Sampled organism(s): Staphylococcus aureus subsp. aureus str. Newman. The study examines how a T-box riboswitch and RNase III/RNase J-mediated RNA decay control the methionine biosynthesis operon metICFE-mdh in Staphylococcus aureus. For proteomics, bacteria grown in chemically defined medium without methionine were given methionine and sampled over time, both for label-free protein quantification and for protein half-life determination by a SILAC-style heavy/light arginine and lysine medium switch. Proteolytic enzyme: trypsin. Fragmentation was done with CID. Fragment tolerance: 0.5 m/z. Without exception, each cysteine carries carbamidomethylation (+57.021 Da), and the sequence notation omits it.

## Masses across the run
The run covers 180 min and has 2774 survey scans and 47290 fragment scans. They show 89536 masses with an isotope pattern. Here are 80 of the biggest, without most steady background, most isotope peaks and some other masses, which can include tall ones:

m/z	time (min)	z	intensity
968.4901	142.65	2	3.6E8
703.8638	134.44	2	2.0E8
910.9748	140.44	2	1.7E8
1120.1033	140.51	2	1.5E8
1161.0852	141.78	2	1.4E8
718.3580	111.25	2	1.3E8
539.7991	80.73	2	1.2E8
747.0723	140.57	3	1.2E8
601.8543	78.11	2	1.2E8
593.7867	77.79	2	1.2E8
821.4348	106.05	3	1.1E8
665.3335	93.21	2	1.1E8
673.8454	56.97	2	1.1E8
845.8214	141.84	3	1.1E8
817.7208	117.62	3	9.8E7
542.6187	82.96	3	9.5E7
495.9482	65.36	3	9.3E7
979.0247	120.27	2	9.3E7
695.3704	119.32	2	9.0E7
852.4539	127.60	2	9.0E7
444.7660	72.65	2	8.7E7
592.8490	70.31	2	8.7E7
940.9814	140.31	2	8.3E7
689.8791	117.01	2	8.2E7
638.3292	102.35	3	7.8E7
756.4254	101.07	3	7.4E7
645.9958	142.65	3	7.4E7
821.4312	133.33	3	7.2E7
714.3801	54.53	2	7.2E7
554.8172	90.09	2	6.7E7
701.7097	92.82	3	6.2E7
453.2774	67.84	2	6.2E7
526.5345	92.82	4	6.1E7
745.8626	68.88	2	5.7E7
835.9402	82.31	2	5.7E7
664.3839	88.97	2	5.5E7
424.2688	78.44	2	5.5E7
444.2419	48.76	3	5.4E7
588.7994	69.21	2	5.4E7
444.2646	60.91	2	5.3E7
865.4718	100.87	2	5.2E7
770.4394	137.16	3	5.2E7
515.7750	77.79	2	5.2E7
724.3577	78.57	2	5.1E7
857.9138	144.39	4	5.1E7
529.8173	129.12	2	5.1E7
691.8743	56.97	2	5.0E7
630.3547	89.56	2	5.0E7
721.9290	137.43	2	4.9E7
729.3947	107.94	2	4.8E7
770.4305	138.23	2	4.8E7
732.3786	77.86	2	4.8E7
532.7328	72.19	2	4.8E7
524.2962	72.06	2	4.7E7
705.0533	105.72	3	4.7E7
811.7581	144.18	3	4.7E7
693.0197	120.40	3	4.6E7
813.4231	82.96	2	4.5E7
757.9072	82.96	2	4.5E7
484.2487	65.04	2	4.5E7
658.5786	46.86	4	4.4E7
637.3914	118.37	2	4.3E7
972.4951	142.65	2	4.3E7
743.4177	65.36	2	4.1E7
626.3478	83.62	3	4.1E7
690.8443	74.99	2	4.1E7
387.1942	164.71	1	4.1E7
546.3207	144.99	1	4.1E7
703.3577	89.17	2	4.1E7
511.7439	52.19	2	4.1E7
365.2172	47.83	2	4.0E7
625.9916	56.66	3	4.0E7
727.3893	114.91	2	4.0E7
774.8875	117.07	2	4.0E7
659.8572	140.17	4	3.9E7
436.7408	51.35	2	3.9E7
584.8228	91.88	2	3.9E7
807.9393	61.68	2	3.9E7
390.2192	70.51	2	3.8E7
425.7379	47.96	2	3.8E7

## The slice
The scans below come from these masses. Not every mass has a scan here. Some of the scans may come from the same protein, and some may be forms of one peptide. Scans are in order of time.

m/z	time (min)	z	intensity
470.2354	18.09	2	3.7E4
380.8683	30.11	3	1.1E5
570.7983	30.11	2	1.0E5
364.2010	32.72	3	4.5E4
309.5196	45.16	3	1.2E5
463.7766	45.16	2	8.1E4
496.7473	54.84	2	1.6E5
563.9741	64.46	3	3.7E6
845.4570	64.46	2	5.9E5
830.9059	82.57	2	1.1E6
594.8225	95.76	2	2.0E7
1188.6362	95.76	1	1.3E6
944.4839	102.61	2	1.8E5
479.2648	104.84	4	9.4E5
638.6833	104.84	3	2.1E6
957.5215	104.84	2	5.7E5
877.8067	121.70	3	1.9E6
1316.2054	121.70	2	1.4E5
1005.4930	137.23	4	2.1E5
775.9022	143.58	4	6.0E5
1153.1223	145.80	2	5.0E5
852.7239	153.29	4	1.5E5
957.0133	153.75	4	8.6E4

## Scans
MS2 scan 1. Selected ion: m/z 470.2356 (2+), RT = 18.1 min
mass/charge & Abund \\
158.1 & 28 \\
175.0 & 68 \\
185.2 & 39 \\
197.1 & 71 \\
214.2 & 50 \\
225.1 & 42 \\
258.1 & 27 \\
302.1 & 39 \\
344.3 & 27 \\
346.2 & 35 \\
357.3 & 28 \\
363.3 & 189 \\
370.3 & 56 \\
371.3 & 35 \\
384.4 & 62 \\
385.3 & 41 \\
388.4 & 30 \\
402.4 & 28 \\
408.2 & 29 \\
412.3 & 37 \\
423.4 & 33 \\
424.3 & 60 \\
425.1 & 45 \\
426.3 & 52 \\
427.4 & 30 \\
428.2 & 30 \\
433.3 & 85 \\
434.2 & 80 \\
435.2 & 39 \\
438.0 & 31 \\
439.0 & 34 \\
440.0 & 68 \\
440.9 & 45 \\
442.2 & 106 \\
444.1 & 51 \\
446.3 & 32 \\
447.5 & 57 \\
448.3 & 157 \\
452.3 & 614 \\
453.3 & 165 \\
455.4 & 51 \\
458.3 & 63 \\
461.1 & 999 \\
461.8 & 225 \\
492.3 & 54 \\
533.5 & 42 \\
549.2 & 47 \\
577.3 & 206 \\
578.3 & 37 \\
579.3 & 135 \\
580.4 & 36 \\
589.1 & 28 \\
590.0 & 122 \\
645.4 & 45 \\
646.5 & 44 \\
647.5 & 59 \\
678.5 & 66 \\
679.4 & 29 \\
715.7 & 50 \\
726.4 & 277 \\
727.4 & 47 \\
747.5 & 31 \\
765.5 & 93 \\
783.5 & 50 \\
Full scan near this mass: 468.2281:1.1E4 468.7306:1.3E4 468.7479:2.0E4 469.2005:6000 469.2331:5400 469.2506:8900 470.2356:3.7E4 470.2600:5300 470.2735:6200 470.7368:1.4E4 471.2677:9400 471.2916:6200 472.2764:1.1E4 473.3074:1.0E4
Annotation:
ion	m/z
y3 +TSR	363.3
y4 +E	492.3
y5 +S	579.3
y6 +F	726.4
y7++ +R	442.2
b2 +GR	214.2
b4 +FS	448.3
b5 +E	577.3
b6 +T	678.5
b7 +S	765.5
y3-NH3	346.2
b3-NH3	344.3
b7-H2O	747.5
precursor-H2O++	461.1
b5 isotope	578.3
y5 isotope	580.4
b6 isotope	679.4
y6 isotope	727.4
Possible identities: {"GRFSETSR": "99%"}
Source protein: Enoyl-[acyl-carrier-protein] reductase [NADPH] (NWMN_0881, A0A0H3K7V7)

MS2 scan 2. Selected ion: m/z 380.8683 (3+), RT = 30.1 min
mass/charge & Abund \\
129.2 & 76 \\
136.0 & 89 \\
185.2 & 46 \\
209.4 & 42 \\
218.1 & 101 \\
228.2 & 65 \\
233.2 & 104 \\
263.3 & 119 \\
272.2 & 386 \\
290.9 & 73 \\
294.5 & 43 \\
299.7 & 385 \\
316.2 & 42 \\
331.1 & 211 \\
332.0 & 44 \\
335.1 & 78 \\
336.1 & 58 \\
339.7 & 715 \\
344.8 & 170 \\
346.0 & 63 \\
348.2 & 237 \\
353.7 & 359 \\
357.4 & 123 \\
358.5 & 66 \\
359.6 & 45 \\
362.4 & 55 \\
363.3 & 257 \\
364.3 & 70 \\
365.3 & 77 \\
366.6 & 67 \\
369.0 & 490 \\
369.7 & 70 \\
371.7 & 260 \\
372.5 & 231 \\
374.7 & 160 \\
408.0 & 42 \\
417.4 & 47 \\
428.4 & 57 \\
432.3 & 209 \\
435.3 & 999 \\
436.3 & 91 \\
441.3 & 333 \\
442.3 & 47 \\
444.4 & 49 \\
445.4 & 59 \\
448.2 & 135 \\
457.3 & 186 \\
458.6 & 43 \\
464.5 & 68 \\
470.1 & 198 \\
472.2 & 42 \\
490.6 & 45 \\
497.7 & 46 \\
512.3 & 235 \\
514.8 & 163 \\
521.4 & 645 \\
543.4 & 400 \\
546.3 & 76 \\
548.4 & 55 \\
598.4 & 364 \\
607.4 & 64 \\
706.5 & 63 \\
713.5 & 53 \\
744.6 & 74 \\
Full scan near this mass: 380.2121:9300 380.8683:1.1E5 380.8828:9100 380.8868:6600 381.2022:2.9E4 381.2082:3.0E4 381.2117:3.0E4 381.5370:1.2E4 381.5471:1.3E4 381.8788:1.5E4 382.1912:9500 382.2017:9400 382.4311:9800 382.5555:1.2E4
Annotation:
ion	m/z
y3 +NSK	348.2
y4 +S	435.3
y4++	218.1
y5 +Y	598.4
y5++	299.7
y6 +D	713.5
y6++	357.4
y7++ +T	408.0
y8++ +V	457.3
y9++ +K	521.4
b2 +VK	228.2
b4 +VT	428.4
b5 +D	543.4
b5++	272.2
b6 +Y	706.5
b6++	353.7
y8-H2O++	448.2
y9-H2O++	512.3
b5-H2O++	263.3
b6-H2O++	344.8
imm Y	136.0
y4 isotope	436.3
Possible identities: {"VKVTDYSNSK": "99%"}
Source protein: Uncharacterized protein (NWMN_1430, A0A0H3KGP0)

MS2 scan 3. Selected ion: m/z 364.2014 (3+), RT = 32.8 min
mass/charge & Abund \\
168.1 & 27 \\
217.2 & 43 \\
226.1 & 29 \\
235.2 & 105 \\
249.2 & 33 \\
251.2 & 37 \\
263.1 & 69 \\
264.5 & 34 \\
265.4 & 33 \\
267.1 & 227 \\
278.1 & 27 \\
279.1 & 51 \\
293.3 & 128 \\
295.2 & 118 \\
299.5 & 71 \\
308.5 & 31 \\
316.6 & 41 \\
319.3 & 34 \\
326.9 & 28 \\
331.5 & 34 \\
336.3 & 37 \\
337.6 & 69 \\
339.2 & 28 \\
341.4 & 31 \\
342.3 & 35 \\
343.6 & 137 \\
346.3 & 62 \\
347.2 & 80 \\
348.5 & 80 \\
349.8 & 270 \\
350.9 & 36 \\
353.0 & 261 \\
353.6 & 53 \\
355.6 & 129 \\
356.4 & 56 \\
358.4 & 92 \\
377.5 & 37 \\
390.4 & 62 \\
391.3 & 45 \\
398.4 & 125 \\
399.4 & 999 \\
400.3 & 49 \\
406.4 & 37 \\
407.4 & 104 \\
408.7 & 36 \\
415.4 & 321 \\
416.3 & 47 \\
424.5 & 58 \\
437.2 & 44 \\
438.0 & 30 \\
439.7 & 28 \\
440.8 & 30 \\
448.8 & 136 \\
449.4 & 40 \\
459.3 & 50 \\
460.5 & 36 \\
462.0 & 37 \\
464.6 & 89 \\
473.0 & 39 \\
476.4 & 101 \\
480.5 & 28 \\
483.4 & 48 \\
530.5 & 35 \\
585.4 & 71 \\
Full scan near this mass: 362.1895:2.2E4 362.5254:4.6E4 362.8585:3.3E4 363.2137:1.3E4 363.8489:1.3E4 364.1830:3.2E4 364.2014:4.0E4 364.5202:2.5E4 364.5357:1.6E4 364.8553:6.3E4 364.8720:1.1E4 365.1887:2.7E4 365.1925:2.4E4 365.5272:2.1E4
Annotation:
ion	m/z
y4	459.3
b4	398.4
b8-H2O++	407.4
precursor-H2O+++	358.4
Possible identities: {"DKPGYAQAIK": "98%"}
Source protein: Phosphopentomutase (deoB, A6QDC3)

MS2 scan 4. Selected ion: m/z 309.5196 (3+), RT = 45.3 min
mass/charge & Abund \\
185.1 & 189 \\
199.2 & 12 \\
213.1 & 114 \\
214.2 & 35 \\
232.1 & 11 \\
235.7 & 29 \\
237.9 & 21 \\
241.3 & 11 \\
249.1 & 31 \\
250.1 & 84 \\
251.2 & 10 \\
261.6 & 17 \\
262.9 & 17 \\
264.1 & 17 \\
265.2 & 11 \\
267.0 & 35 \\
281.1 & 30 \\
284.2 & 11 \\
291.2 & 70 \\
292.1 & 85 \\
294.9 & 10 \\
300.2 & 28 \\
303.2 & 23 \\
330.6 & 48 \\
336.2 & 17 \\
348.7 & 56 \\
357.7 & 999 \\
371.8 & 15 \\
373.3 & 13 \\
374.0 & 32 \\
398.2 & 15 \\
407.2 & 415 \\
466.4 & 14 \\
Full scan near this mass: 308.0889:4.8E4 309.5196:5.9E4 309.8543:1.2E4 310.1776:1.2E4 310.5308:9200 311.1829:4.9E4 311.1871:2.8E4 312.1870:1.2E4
Annotation:
ion	m/z
y2 +RK	303.2
y5++ +FTY	357.7
y6++ +V	407.2
b2 +LV	213.1
a2	185.1
Possible identities: {"LVFTYRK": "99%"}
Source protein: Enoyl-[acyl-carrier-protein] reductase [NADPH] (NWMN_0881, A0A0H3K7V7)

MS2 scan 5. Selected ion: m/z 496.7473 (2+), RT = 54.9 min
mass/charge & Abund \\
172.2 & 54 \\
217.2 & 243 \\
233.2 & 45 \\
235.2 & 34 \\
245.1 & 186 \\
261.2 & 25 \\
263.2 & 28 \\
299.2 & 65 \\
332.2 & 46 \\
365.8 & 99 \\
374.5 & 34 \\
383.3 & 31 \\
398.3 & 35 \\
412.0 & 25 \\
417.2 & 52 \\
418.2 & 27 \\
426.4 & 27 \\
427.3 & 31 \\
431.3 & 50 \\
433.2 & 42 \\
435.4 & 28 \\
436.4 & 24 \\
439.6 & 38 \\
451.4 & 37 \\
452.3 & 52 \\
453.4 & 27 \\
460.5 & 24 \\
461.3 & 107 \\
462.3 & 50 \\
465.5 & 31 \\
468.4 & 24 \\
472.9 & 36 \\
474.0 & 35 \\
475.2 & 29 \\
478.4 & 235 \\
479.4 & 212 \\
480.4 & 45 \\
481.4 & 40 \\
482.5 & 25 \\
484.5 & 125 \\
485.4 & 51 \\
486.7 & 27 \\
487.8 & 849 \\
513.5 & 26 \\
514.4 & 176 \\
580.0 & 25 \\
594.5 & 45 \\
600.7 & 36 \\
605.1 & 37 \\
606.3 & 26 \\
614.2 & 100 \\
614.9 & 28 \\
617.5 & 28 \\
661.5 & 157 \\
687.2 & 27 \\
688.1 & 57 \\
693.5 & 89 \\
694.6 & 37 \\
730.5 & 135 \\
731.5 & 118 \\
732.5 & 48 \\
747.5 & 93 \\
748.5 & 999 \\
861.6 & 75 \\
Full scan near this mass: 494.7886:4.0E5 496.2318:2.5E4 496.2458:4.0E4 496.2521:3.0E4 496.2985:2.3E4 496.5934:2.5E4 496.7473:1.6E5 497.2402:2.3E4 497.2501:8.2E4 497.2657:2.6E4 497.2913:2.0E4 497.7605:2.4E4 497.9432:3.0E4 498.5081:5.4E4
Annotation:
ion	m/z
y2 +NR[Label:13C(6)15N(4)]	299.2
y3 +Q	427.3
y4 +S	514.4
y5 +F	661.5
y6 +S	748.5
y7 +L	861.6
b2 +ML	245.1
b3 +S	332.2
b4 +F	479.4
y6-H2O	730.5
y6-H2O++	365.8
b4-H2O	461.3
a2	217.2
a4	451.4
precursor-H2O++	487.8
b4 isotope	480.4
Possible identities: {"MLSFSQNR[Label:13C(6)15N(4)]": "99%"}
Source protein: Antitoxin MazE (mazE, P0C7B4)

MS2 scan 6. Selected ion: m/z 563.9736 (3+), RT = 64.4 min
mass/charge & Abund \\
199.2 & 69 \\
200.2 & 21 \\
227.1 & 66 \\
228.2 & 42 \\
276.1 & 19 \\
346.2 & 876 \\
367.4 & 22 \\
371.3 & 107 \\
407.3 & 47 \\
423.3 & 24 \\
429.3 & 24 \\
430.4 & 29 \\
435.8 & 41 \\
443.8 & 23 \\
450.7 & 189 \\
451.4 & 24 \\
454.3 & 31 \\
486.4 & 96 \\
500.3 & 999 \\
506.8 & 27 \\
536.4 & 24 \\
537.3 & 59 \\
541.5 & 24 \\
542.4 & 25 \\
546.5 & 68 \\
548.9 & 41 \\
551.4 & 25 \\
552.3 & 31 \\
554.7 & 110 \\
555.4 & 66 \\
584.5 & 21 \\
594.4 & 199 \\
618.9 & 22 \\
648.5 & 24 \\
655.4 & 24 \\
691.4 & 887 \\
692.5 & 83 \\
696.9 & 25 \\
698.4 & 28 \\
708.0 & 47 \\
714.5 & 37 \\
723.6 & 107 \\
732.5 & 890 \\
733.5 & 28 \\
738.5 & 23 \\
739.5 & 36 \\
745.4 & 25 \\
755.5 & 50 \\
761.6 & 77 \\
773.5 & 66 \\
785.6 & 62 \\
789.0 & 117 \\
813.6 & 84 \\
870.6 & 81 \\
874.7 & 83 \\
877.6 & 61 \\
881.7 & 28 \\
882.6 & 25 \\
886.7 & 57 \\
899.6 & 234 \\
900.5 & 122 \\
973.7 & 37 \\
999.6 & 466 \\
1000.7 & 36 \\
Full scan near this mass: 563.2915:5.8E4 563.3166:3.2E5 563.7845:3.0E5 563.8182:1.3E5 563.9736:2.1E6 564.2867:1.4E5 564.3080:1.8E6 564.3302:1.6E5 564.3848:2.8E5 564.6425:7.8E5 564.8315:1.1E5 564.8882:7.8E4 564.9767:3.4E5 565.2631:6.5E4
Annotation:
ion	m/z
y2 +TR	276.1
y3 +F	423.3
y4 +N	537.3
y5 +G	594.4
y6 +P	691.4
y6++	346.2
y8 +GE	877.6
y11++ +PYV	618.9
y12++ +R	696.9
y13++ +A	732.5
y14++ +I	789.0
b2 +II	227.1
b4 +AR	454.3
b5 +P	551.4
b6 +Y	714.5
b7 +V	813.6
b7++	407.3
b8 +G	870.6
b8++	435.8
b9 +E	999.6
b9++	500.3
b10++ +P	548.9
b13++ +GNF	708.0
y13-H2O++	723.6
a2	199.2
y6 isotope	692.5
b9 isotope	1000.7
Possible identities: {"IIARPYVGEPGNFTR": "99%"}
Source protein: Phosphopentomutase (deoB, A6QDC3)

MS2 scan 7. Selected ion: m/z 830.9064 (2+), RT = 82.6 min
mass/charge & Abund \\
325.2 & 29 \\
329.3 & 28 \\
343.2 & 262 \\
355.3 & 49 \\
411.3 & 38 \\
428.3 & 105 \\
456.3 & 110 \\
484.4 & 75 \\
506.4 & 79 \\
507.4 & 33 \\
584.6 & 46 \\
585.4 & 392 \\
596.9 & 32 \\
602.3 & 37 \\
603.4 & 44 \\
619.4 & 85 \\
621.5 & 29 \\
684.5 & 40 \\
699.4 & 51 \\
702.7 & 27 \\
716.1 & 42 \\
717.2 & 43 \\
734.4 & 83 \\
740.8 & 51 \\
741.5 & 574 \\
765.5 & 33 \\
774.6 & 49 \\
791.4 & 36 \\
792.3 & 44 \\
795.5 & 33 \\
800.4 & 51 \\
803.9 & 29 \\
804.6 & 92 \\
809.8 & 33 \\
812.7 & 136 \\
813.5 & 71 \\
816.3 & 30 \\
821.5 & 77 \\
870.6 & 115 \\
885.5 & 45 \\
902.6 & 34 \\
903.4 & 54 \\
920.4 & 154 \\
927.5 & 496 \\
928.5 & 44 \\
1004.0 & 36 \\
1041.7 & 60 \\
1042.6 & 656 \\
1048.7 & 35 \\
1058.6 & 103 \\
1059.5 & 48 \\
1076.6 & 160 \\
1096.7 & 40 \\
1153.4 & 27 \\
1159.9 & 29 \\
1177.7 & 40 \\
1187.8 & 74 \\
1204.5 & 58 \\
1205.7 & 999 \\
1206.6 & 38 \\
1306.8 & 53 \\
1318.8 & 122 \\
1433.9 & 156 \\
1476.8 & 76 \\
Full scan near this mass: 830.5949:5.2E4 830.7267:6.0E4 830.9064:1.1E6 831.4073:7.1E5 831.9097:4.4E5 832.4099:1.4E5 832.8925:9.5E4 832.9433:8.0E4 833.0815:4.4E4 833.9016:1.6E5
Annotation:
ion	m/z
y3 +AVR[Label:13C(6)15N(4)]	355.3
y4 +E	484.4
y5 +T	585.4
y6 +V	684.5
y7 +G	741.5
y8 +E	870.6
y9 +G	927.5
y10 +D	1042.6
y11 +Y	1205.7
y11++	603.4
y12 +I	1318.8
y13 +D	1433.9
b3 +IND	343.2
b4 +I	456.3
b5 +Y	619.4
b6 +D	734.4
b7 +G	791.4
b8 +E	920.4
b10 +GV	1076.6
b11 +T	1177.7
b12 +E	1306.8
b14 +AV	1476.8
b3-H2O	325.2
b5-NH3	602.3
b8-H2O	902.6
b8-NH3	903.4
b10-H2O	1058.6
a4	428.3
a10	1048.7
y9 isotope	928.5
y11 isotope	1206.6
Possible identities: {"INDIYDGEGVTEAVR[Label:13C(6)15N(4)]": "99%"}
Source protein: Phosphopentomutase (deoB, A6QDC3)

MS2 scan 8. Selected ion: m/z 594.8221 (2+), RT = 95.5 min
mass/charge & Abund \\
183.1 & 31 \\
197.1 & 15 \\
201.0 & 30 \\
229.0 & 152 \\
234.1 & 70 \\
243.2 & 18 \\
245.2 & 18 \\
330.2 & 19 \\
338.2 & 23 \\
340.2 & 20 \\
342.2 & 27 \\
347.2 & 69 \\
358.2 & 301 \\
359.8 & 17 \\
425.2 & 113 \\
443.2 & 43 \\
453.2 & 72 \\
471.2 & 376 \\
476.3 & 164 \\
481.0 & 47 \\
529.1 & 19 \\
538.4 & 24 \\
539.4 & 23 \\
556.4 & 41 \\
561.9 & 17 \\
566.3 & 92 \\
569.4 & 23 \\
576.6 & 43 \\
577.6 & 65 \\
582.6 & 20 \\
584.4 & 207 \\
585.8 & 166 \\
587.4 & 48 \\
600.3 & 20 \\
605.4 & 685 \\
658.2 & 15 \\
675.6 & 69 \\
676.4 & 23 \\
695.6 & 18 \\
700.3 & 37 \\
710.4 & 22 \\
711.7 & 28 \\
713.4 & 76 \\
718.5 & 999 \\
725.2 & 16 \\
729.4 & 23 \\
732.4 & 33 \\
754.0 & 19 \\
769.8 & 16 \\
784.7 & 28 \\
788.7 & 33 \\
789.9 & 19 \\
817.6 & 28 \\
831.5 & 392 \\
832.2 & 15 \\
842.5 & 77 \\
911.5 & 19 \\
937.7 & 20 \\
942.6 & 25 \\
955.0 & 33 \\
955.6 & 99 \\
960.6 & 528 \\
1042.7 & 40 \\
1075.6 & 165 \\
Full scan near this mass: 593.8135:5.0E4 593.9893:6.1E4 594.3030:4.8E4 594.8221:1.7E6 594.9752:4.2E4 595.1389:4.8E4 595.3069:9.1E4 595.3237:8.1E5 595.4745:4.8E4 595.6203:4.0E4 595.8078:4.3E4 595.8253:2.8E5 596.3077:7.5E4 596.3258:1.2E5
Annotation:
ion	m/z
y2 +SK	234.1
y3 +I	347.2
y4 +E	476.3
y5 +E	605.4
y6 +I	718.5
y7 +L	831.5
y8 +E	960.6
y8++	481.0
y9 +D	1075.6
y9++	538.4
b2 +ID	229.0
b3 +E	358.2
b4 +L	471.2
b5 +I	584.4
b6 +E	713.4
b7 +E	842.5
b8 +I	955.6
b9 +S	1042.7
y5-H2O	587.4
y6-H2O	700.3
y8-H2O	942.6
b3-H2O	340.2
b4-H2O	453.2
b5-H2O	566.3
a4	443.2
a5	556.4
precursor-H2O++	585.8
Possible identities: {"IDELIEEISK": "99%"}
Source protein: Uncharacterized protein SAV0968 (SAV0968, Q99VC2)

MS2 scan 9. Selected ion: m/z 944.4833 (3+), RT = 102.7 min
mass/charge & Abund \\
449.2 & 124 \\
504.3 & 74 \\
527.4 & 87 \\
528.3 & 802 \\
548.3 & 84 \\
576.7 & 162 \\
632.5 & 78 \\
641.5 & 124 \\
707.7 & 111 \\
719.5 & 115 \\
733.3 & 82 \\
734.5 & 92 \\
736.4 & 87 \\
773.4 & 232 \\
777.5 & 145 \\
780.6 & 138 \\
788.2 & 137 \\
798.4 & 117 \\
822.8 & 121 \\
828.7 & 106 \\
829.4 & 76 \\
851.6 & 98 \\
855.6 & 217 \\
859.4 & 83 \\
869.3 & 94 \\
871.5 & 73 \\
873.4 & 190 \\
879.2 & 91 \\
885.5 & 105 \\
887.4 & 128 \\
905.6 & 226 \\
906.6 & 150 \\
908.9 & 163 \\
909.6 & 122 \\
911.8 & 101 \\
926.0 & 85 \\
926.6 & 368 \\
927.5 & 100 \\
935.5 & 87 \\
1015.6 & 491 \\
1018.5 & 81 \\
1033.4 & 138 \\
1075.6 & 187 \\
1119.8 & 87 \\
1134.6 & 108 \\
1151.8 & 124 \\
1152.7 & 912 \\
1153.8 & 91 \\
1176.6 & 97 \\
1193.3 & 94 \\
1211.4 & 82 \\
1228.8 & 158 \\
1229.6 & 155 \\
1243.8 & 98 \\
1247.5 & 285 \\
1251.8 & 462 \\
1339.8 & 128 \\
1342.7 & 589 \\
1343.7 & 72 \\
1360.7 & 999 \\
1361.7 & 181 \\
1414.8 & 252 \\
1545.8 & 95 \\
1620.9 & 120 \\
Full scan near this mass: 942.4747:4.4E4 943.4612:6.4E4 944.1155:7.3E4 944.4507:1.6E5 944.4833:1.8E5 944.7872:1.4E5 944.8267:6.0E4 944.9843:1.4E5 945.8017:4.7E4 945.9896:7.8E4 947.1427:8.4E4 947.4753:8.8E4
Annotation: none
Possible identities: no confident match

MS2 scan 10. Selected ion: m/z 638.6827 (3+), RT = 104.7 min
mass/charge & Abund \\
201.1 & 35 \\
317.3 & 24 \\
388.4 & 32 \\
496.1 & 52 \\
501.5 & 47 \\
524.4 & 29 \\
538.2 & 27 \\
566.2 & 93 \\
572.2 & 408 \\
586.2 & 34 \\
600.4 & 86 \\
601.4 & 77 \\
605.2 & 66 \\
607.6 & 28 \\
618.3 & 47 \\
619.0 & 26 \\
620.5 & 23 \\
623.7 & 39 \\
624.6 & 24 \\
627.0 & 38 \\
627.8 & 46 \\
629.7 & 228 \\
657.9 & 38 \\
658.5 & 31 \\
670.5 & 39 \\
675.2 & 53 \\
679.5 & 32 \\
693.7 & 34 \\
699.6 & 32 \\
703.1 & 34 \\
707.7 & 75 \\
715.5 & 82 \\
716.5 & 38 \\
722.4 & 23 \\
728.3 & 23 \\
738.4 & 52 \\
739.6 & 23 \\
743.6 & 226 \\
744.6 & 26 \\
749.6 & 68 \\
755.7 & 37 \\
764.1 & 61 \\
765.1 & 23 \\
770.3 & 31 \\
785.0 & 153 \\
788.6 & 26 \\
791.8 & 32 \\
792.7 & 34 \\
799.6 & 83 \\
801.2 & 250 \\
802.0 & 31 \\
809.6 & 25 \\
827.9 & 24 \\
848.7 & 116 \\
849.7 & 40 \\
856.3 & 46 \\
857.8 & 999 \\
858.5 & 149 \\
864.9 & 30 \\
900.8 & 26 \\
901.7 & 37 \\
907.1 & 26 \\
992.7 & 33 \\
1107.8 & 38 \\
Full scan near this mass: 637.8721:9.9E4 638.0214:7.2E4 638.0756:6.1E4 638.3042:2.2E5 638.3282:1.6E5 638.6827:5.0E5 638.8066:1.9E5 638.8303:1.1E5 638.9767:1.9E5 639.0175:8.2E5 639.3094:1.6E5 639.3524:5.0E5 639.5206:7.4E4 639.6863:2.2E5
Annotation:
ion	m/z
y3 +IGK	317.3
y4 +A	388.4
y5 +I	501.5
y7 +DV	715.5
y10 +GGY	992.7
y11 +D	1107.8
y14++ +HLK	743.6
y15++ +D	801.2
y16++ +L	857.8
y16+++	572.2
y17++ +V	907.1
b2 +TV	201.1
b6	679.5
b12++	657.9
b14++ +VI	764.1
b15++ +A	799.6
b16++ +I	856.3
y16-H2O++	848.7
b5 or y16-H2O+++	566.2
y6 or b11++	600.4
y7 isotope	716.5
Possible identities: {"TVLDHLKDGGYDVIAIGK": "99%"}
Source protein: Phosphopentomutase (deoB, A6QDC3)

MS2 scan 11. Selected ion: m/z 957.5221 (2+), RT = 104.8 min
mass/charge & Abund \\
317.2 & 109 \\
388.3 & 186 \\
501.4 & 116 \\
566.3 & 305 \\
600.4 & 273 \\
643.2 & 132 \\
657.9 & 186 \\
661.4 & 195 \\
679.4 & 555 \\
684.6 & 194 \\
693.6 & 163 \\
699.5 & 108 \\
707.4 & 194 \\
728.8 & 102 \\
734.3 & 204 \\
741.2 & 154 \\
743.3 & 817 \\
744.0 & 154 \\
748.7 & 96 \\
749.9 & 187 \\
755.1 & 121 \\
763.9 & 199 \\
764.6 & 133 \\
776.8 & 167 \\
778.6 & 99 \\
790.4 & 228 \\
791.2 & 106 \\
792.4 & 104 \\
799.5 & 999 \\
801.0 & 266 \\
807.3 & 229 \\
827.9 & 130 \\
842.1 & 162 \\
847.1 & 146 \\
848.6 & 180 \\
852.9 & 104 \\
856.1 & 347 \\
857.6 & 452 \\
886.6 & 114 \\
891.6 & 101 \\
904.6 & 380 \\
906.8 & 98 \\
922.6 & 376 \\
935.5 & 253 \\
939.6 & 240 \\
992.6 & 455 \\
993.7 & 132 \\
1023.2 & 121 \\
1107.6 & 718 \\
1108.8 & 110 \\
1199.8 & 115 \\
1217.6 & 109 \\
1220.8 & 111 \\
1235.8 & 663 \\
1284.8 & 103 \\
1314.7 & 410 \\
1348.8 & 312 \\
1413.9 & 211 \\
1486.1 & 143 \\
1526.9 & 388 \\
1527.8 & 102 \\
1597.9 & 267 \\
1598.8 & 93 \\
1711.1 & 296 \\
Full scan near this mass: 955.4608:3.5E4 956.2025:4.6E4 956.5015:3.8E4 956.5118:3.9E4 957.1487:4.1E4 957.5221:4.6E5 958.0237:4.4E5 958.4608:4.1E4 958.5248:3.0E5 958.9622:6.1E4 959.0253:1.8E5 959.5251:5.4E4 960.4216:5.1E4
Same neutral mass as scan 10, at another charge and at about the same time. Recurring here: scan 10's y3, y4, y5, y10, y11, y14++, y15++ and y16++.
Annotation:
ion	m/z
y3 +IGK	317.2
y4 +A	388.3
y5 +I	501.4
y9	935.5
y10 +G	992.6
y11 +D	1107.6
y12 +K	1235.8
y13 +L	1348.8
y14++ +H	743.3
y15++ +D	801.0
y16++ +L	857.6
b5	566.3
b6 +L	679.4
b8 +KD	922.6
b11 +GGY	1199.8
b12 +D	1314.7
b12++	657.9
b13 +V	1413.9
b13++	707.4
b14 +I	1526.9
b15 +A	1597.9
b15++	799.5
b16 +I	1711.1
b16++	856.1
y16-H2O++	848.6
b6-H2O	661.4
b8-H2O	904.6
y6 or b11++	600.4
y10 isotope	993.7
y11 isotope	1108.8
b14 isotope	1527.8
b15 isotope	1598.8
Possible identities: {"TVLDHLKDGGYDVIAIGK": "99%"}
Source protein: Phosphopentomutase (deoB, A6QDC3)

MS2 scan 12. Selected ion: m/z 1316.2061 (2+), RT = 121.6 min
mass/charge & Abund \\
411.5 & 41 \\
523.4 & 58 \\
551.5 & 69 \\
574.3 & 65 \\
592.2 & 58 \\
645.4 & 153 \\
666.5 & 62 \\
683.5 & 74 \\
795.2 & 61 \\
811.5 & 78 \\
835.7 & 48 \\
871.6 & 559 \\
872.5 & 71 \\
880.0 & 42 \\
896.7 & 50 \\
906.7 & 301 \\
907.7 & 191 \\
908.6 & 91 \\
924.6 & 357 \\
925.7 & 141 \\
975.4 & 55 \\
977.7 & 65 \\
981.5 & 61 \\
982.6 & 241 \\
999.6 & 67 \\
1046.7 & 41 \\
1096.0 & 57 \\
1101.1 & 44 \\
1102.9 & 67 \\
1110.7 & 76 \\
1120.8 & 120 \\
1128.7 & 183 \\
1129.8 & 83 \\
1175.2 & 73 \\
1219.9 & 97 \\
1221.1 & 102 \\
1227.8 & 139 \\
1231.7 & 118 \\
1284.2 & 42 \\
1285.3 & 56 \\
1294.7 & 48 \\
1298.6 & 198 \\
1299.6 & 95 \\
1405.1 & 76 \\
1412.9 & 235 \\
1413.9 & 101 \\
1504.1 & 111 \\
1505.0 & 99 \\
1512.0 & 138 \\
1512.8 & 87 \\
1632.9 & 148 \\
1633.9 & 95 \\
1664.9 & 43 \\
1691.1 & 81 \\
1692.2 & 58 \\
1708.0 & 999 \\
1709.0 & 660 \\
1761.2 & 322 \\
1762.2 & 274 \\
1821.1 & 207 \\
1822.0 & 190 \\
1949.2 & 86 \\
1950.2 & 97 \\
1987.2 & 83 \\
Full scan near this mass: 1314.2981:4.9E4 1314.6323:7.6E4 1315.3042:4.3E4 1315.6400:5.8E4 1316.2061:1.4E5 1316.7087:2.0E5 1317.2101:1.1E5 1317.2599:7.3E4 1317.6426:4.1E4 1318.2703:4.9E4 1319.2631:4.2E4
Annotation:
ion	m/z
y3 +YTK	411.5
y4 +Y	574.3
y5 +A	645.4
y7 +PE	871.6
y8 +Q	999.6
y9 +E	1128.7
y10 +V	1227.8
y11 +A	1298.6
y12 +N	1412.9
y13 +V	1512.0
y15 +PV	1708.0
y16 +L	1821.1
y17 +K	1949.2
y17++	975.4
b7	683.5
b8 +K	811.5
b9 +L	924.6
b11 +PV	1120.8
b12 +V	1219.9
b14 +NA	1405.1
b15 +V	1504.1
b16 +E	1632.9
b17 +Q	1761.2
b19 +PE	1987.2
y8-H2O	981.5
y8-NH3	982.6
y9-H2O	1110.7
b6-NH3	551.5
b7-NH3	666.5
b9-H2O	906.7
b11-H2O	1102.9
a9	896.7
y7 isotope	872.5
b9 isotope	925.7
y9 isotope	1129.8
y11 isotope	1299.6
y12 isotope	1413.9
b15 isotope	1505.0
y13 isotope	1512.8
b16 isotope	1633.9
y15 isotope	1709.0
b17 isotope	1762.2
y16 isotope	1822.0
y17 isotope	1950.2
Possible identities: {"LGLGNIDKLPVVNAVEQPEAYYTK": "99%"}
Source protein: Phosphopentomutase (deoB, A6QDC3)

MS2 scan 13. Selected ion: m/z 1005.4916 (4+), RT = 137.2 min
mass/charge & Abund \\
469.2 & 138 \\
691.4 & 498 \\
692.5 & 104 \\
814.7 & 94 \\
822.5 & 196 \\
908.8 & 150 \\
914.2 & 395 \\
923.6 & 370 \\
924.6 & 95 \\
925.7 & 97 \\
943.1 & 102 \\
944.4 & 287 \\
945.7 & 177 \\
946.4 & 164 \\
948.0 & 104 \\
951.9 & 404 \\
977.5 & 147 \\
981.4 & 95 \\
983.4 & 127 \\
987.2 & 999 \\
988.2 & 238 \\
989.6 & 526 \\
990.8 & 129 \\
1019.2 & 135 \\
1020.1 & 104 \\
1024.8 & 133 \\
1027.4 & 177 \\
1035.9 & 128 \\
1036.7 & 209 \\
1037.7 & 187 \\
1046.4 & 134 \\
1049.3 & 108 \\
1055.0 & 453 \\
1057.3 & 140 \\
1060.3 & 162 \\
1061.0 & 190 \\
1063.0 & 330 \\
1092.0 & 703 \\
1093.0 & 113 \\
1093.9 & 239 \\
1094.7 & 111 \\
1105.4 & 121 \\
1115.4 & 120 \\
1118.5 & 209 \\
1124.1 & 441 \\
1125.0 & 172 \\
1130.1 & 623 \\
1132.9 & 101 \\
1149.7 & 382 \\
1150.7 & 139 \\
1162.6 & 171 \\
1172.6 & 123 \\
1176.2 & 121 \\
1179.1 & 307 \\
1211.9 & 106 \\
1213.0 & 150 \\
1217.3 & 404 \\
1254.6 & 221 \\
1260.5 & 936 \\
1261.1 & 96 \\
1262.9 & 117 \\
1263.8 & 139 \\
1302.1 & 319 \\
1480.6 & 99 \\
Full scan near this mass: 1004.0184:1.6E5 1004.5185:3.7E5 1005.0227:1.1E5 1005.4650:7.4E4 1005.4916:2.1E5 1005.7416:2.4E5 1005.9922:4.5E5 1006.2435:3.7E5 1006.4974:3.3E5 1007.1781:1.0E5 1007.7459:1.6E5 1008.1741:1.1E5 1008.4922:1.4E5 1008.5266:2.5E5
Annotation:
ion	m/z
y6	691.4
y7 +M	822.5
y8 +T	923.6
y10 +LI	1149.7
y11 +L	1262.9
y19++	1093.9
y21++ +TH	1213.0
y25+++	987.2
y26+++ +I	1024.8
y27+++ +N	1063.0
y30+++ +FNS	1179.1
y31+++ +D	1217.3
b10-H2O	1172.6
y9 or y18-NH3++	1036.7
y20++ or a10	1162.6
y6 isotope	692.5
y8 isotope	924.6
y10 isotope	1150.7
Possible identities: {"QIEDFNSNIEYNQTHPDSIFVQHLLITMPQSFGR": "90%"}
Source protein: N-acetyltransferase family protein (NWMN_2596, A0A0H3KAT2)

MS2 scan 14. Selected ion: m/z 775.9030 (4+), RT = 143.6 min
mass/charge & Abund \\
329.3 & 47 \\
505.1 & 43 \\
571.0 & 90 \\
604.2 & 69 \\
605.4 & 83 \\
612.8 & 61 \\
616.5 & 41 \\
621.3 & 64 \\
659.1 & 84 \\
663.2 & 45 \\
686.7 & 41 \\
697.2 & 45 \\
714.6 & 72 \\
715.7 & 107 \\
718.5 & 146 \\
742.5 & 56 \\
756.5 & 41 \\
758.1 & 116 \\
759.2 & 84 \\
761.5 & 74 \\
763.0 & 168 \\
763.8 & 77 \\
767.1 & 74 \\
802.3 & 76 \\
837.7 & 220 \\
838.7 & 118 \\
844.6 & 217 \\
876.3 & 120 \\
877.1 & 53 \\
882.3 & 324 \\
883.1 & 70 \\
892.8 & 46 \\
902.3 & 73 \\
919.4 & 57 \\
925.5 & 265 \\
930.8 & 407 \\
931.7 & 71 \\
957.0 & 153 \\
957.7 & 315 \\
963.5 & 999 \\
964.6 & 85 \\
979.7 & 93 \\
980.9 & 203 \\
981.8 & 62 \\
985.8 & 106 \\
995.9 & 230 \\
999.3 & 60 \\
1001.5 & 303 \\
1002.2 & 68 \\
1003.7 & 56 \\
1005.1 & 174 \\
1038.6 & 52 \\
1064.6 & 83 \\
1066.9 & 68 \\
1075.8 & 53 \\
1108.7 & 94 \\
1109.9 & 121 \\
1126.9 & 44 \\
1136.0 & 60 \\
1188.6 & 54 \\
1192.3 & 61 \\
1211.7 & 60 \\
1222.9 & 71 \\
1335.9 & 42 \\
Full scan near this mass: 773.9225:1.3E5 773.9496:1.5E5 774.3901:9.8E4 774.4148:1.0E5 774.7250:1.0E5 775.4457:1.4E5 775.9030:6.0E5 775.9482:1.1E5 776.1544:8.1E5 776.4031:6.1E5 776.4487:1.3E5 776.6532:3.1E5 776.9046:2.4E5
Annotation:
ion	m/z
y5	605.4
y6 +I	718.5
y10	1188.6
y11++ +K	659.1
y12++ +L	715.7
y14++ +MI	837.7
y15++ +E	902.3
y16++ +G	930.8
y17++ +T	980.9
y22+++	844.6
y23+++ +I	882.3
y24+++ +E	925.5
y25+++ +N	963.5
y26+++ +N	1001.5
b10++	571.0
b17++	957.0
b21++	1192.3
b26+++	985.8
y3-H2O	329.3
y13-H2O++	763.0
Possible identities: {"VNNEIRQDGNTGEMILKIDELIEEISK": "99%"}
Source protein: Uncharacterized protein SAV0968 (SAV0968, Q99VC2)

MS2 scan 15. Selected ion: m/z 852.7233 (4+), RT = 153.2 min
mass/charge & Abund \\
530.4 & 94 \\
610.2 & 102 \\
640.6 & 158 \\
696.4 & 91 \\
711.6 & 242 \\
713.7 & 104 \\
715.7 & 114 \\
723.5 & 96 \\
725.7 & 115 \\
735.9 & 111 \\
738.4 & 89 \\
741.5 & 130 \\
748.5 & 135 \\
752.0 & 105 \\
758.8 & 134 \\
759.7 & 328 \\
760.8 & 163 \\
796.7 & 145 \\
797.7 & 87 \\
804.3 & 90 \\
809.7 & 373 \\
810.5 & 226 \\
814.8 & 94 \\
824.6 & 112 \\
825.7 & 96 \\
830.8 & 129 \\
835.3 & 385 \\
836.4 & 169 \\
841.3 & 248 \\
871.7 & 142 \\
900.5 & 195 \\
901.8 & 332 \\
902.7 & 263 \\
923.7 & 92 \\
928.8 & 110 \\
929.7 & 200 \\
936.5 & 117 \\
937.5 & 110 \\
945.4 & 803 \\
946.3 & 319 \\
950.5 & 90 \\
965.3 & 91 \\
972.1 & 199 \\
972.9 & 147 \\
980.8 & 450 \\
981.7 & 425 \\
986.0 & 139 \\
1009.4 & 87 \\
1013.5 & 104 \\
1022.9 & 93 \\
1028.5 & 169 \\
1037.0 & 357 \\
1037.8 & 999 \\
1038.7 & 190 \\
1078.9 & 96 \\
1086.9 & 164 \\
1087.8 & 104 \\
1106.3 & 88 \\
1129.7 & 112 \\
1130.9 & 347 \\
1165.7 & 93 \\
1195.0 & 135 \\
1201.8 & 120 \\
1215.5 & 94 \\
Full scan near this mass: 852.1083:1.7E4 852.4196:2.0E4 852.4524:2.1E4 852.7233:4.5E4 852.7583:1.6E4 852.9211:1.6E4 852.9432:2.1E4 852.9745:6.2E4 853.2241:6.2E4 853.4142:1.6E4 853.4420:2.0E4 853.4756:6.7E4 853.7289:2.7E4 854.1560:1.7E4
Annotation:
ion	m/z
y11	1201.8
y15++	809.7
y17++ +IA	901.8
y18++ +S	945.4
y19++ +A	980.8
y21++ +VI	1086.9
b6	640.6
b7 +A	711.6
b16++	804.3
y20++ or b10	1037.0
Possible identities: {"LGKVEIAPEVLSVIASIATSEVEGITGHFAELK": "90%"}
Source protein: Uncharacterized protein (NWMN_1430, A0A0H3KGP0)

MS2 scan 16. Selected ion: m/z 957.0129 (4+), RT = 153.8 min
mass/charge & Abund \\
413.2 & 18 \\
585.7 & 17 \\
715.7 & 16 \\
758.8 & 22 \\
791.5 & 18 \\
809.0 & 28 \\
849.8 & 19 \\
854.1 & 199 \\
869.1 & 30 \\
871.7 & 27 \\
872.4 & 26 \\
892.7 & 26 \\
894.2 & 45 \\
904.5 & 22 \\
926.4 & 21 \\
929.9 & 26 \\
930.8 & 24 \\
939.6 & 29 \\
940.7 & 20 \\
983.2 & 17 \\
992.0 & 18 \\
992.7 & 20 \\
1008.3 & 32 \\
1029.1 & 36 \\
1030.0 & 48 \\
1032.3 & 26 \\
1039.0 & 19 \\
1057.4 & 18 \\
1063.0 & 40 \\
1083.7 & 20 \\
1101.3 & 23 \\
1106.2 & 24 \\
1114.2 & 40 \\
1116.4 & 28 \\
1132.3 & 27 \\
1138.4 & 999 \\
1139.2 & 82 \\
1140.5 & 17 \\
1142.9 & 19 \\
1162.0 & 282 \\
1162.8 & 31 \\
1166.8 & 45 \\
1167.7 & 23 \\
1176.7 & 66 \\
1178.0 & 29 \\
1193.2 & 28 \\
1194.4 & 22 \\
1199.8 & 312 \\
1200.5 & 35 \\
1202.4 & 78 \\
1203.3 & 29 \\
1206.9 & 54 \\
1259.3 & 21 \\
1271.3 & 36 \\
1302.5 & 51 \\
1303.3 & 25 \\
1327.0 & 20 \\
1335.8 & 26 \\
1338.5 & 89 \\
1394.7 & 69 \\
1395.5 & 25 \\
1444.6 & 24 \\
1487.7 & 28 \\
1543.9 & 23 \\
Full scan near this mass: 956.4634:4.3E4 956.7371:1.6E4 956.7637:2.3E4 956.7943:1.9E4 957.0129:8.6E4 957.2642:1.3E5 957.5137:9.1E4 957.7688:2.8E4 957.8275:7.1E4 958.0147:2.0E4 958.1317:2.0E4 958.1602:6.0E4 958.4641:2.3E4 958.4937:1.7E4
Annotation:
ion	m/z
y14++	809.0
y18++	1008.3
y21++ +TSE	1166.8
y29++	1543.9
y32+++ +PEV	1138.4
y33+++ +A	1162.0
b4	413.2
Possible identities: {"VEIAPEVLSVIASIATSEVEGITGHFAELKETNLEK via the M+1 peak": "50%", "VEIAPEVLSVIASIATSEVEGITGHFAELKETN[Deamidated]LEK": "25%"}
The 1 Da shift has two readings: isotope or deamidation.
Source protein: Uncharacterized protein (NWMN_1430, A0A0H3KGP0), if the peptide is right

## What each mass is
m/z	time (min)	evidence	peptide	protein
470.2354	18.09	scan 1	GRFSETSR	Enoyl-[acyl-carrier-protein] reductase [NADPH] (A0A0H3K7V7)
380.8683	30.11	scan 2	VKVTDYSNSK	Uncharacterized protein (A0A0H3KGP0)
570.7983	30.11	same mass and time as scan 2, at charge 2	VKVTDYSNSK	Uncharacterized protein (A0A0H3KGP0)
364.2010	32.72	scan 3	DKPGYAQAIK	deoB
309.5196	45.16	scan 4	LVFTYRK	Enoyl-[acyl-carrier-protein] reductase [NADPH] (A0A0H3K7V7)
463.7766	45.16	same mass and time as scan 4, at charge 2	LVFTYRK	Enoyl-[acyl-carrier-protein] reductase [NADPH] (A0A0H3K7V7)
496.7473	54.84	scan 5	MLSFSQNR[Label:13C(6)15N(4)]	mazE
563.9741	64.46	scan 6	IIARPYVGEPGNFTR	deoB
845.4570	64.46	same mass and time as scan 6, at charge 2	IIARPYVGEPGNFTR	deoB
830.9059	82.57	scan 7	INDIYDGEGVTEAVR[Label:13C(6)15N(4)]	deoB
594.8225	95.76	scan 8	IDELIEEISK	SAV0968
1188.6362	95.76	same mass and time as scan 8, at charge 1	IDELIEEISK	SAV0968
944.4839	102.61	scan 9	unknown	-
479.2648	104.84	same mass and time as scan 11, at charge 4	TVLDHLKDGGYDVIAIGK	deoB
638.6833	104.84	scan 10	TVLDHLKDGGYDVIAIGK	deoB
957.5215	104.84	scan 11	TVLDHLKDGGYDVIAIGK	deoB
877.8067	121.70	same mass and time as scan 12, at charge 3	LGLGNIDKLPVVNAVEQPEAYYTK	deoB
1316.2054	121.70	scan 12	LGLGNIDKLPVVNAVEQPEAYYTK	deoB
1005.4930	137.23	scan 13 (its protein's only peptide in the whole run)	QIEDFNSNIEYNQTHPDSIFVQHLLITMPQSFGR	N-acetyltransferase family protein (A0A0H3KAT2) (rests on one peptide)
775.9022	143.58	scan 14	VNNEIRQDGNTGEMILKIDELIEEISK	SAV0968
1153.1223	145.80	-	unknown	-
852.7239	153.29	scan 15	LGKVEIAPEVLSVIASIATSEVEGITGHFAELK	Uncharacterized protein (A0A0H3KGP0)
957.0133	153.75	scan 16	VEIAPEVLSVIASIATSEVEGITGHFAELKETNLEK via the M+1 peak (only a guess)	Uncharacterized protein (A0A0H3KGP0), if the peptide is right

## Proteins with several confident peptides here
- Scans 1 and 4: 2 peptides of Enoyl-[acyl-carrier-protein] reductase [NADPH] (NWMN_0881, A0A0H3K7V7). These scans cover residues 35-41 and 104-111 of its 256 residues.
- Scans 2 and 15: 2 peptides of Uncharacterized protein (NWMN_1430, A0A0H3KGP0). These scans cover residues 2-44 of its 120 residues. Scan 16 may belong here too.
- Scans 3, 6, 7, 10, 11 and 12: 5 peptides of Phosphopentomutase (deoB, A6QDC3). These scans cover residues 52-75, 194-208, 223-255 and 294-303 of its 392 residues.
- Scans 8 and 14: 2 peptides of Uncharacterized protein SAV0968 (SAV0968, Q99VC2). These scans cover residues 224-250 of its 300 residues.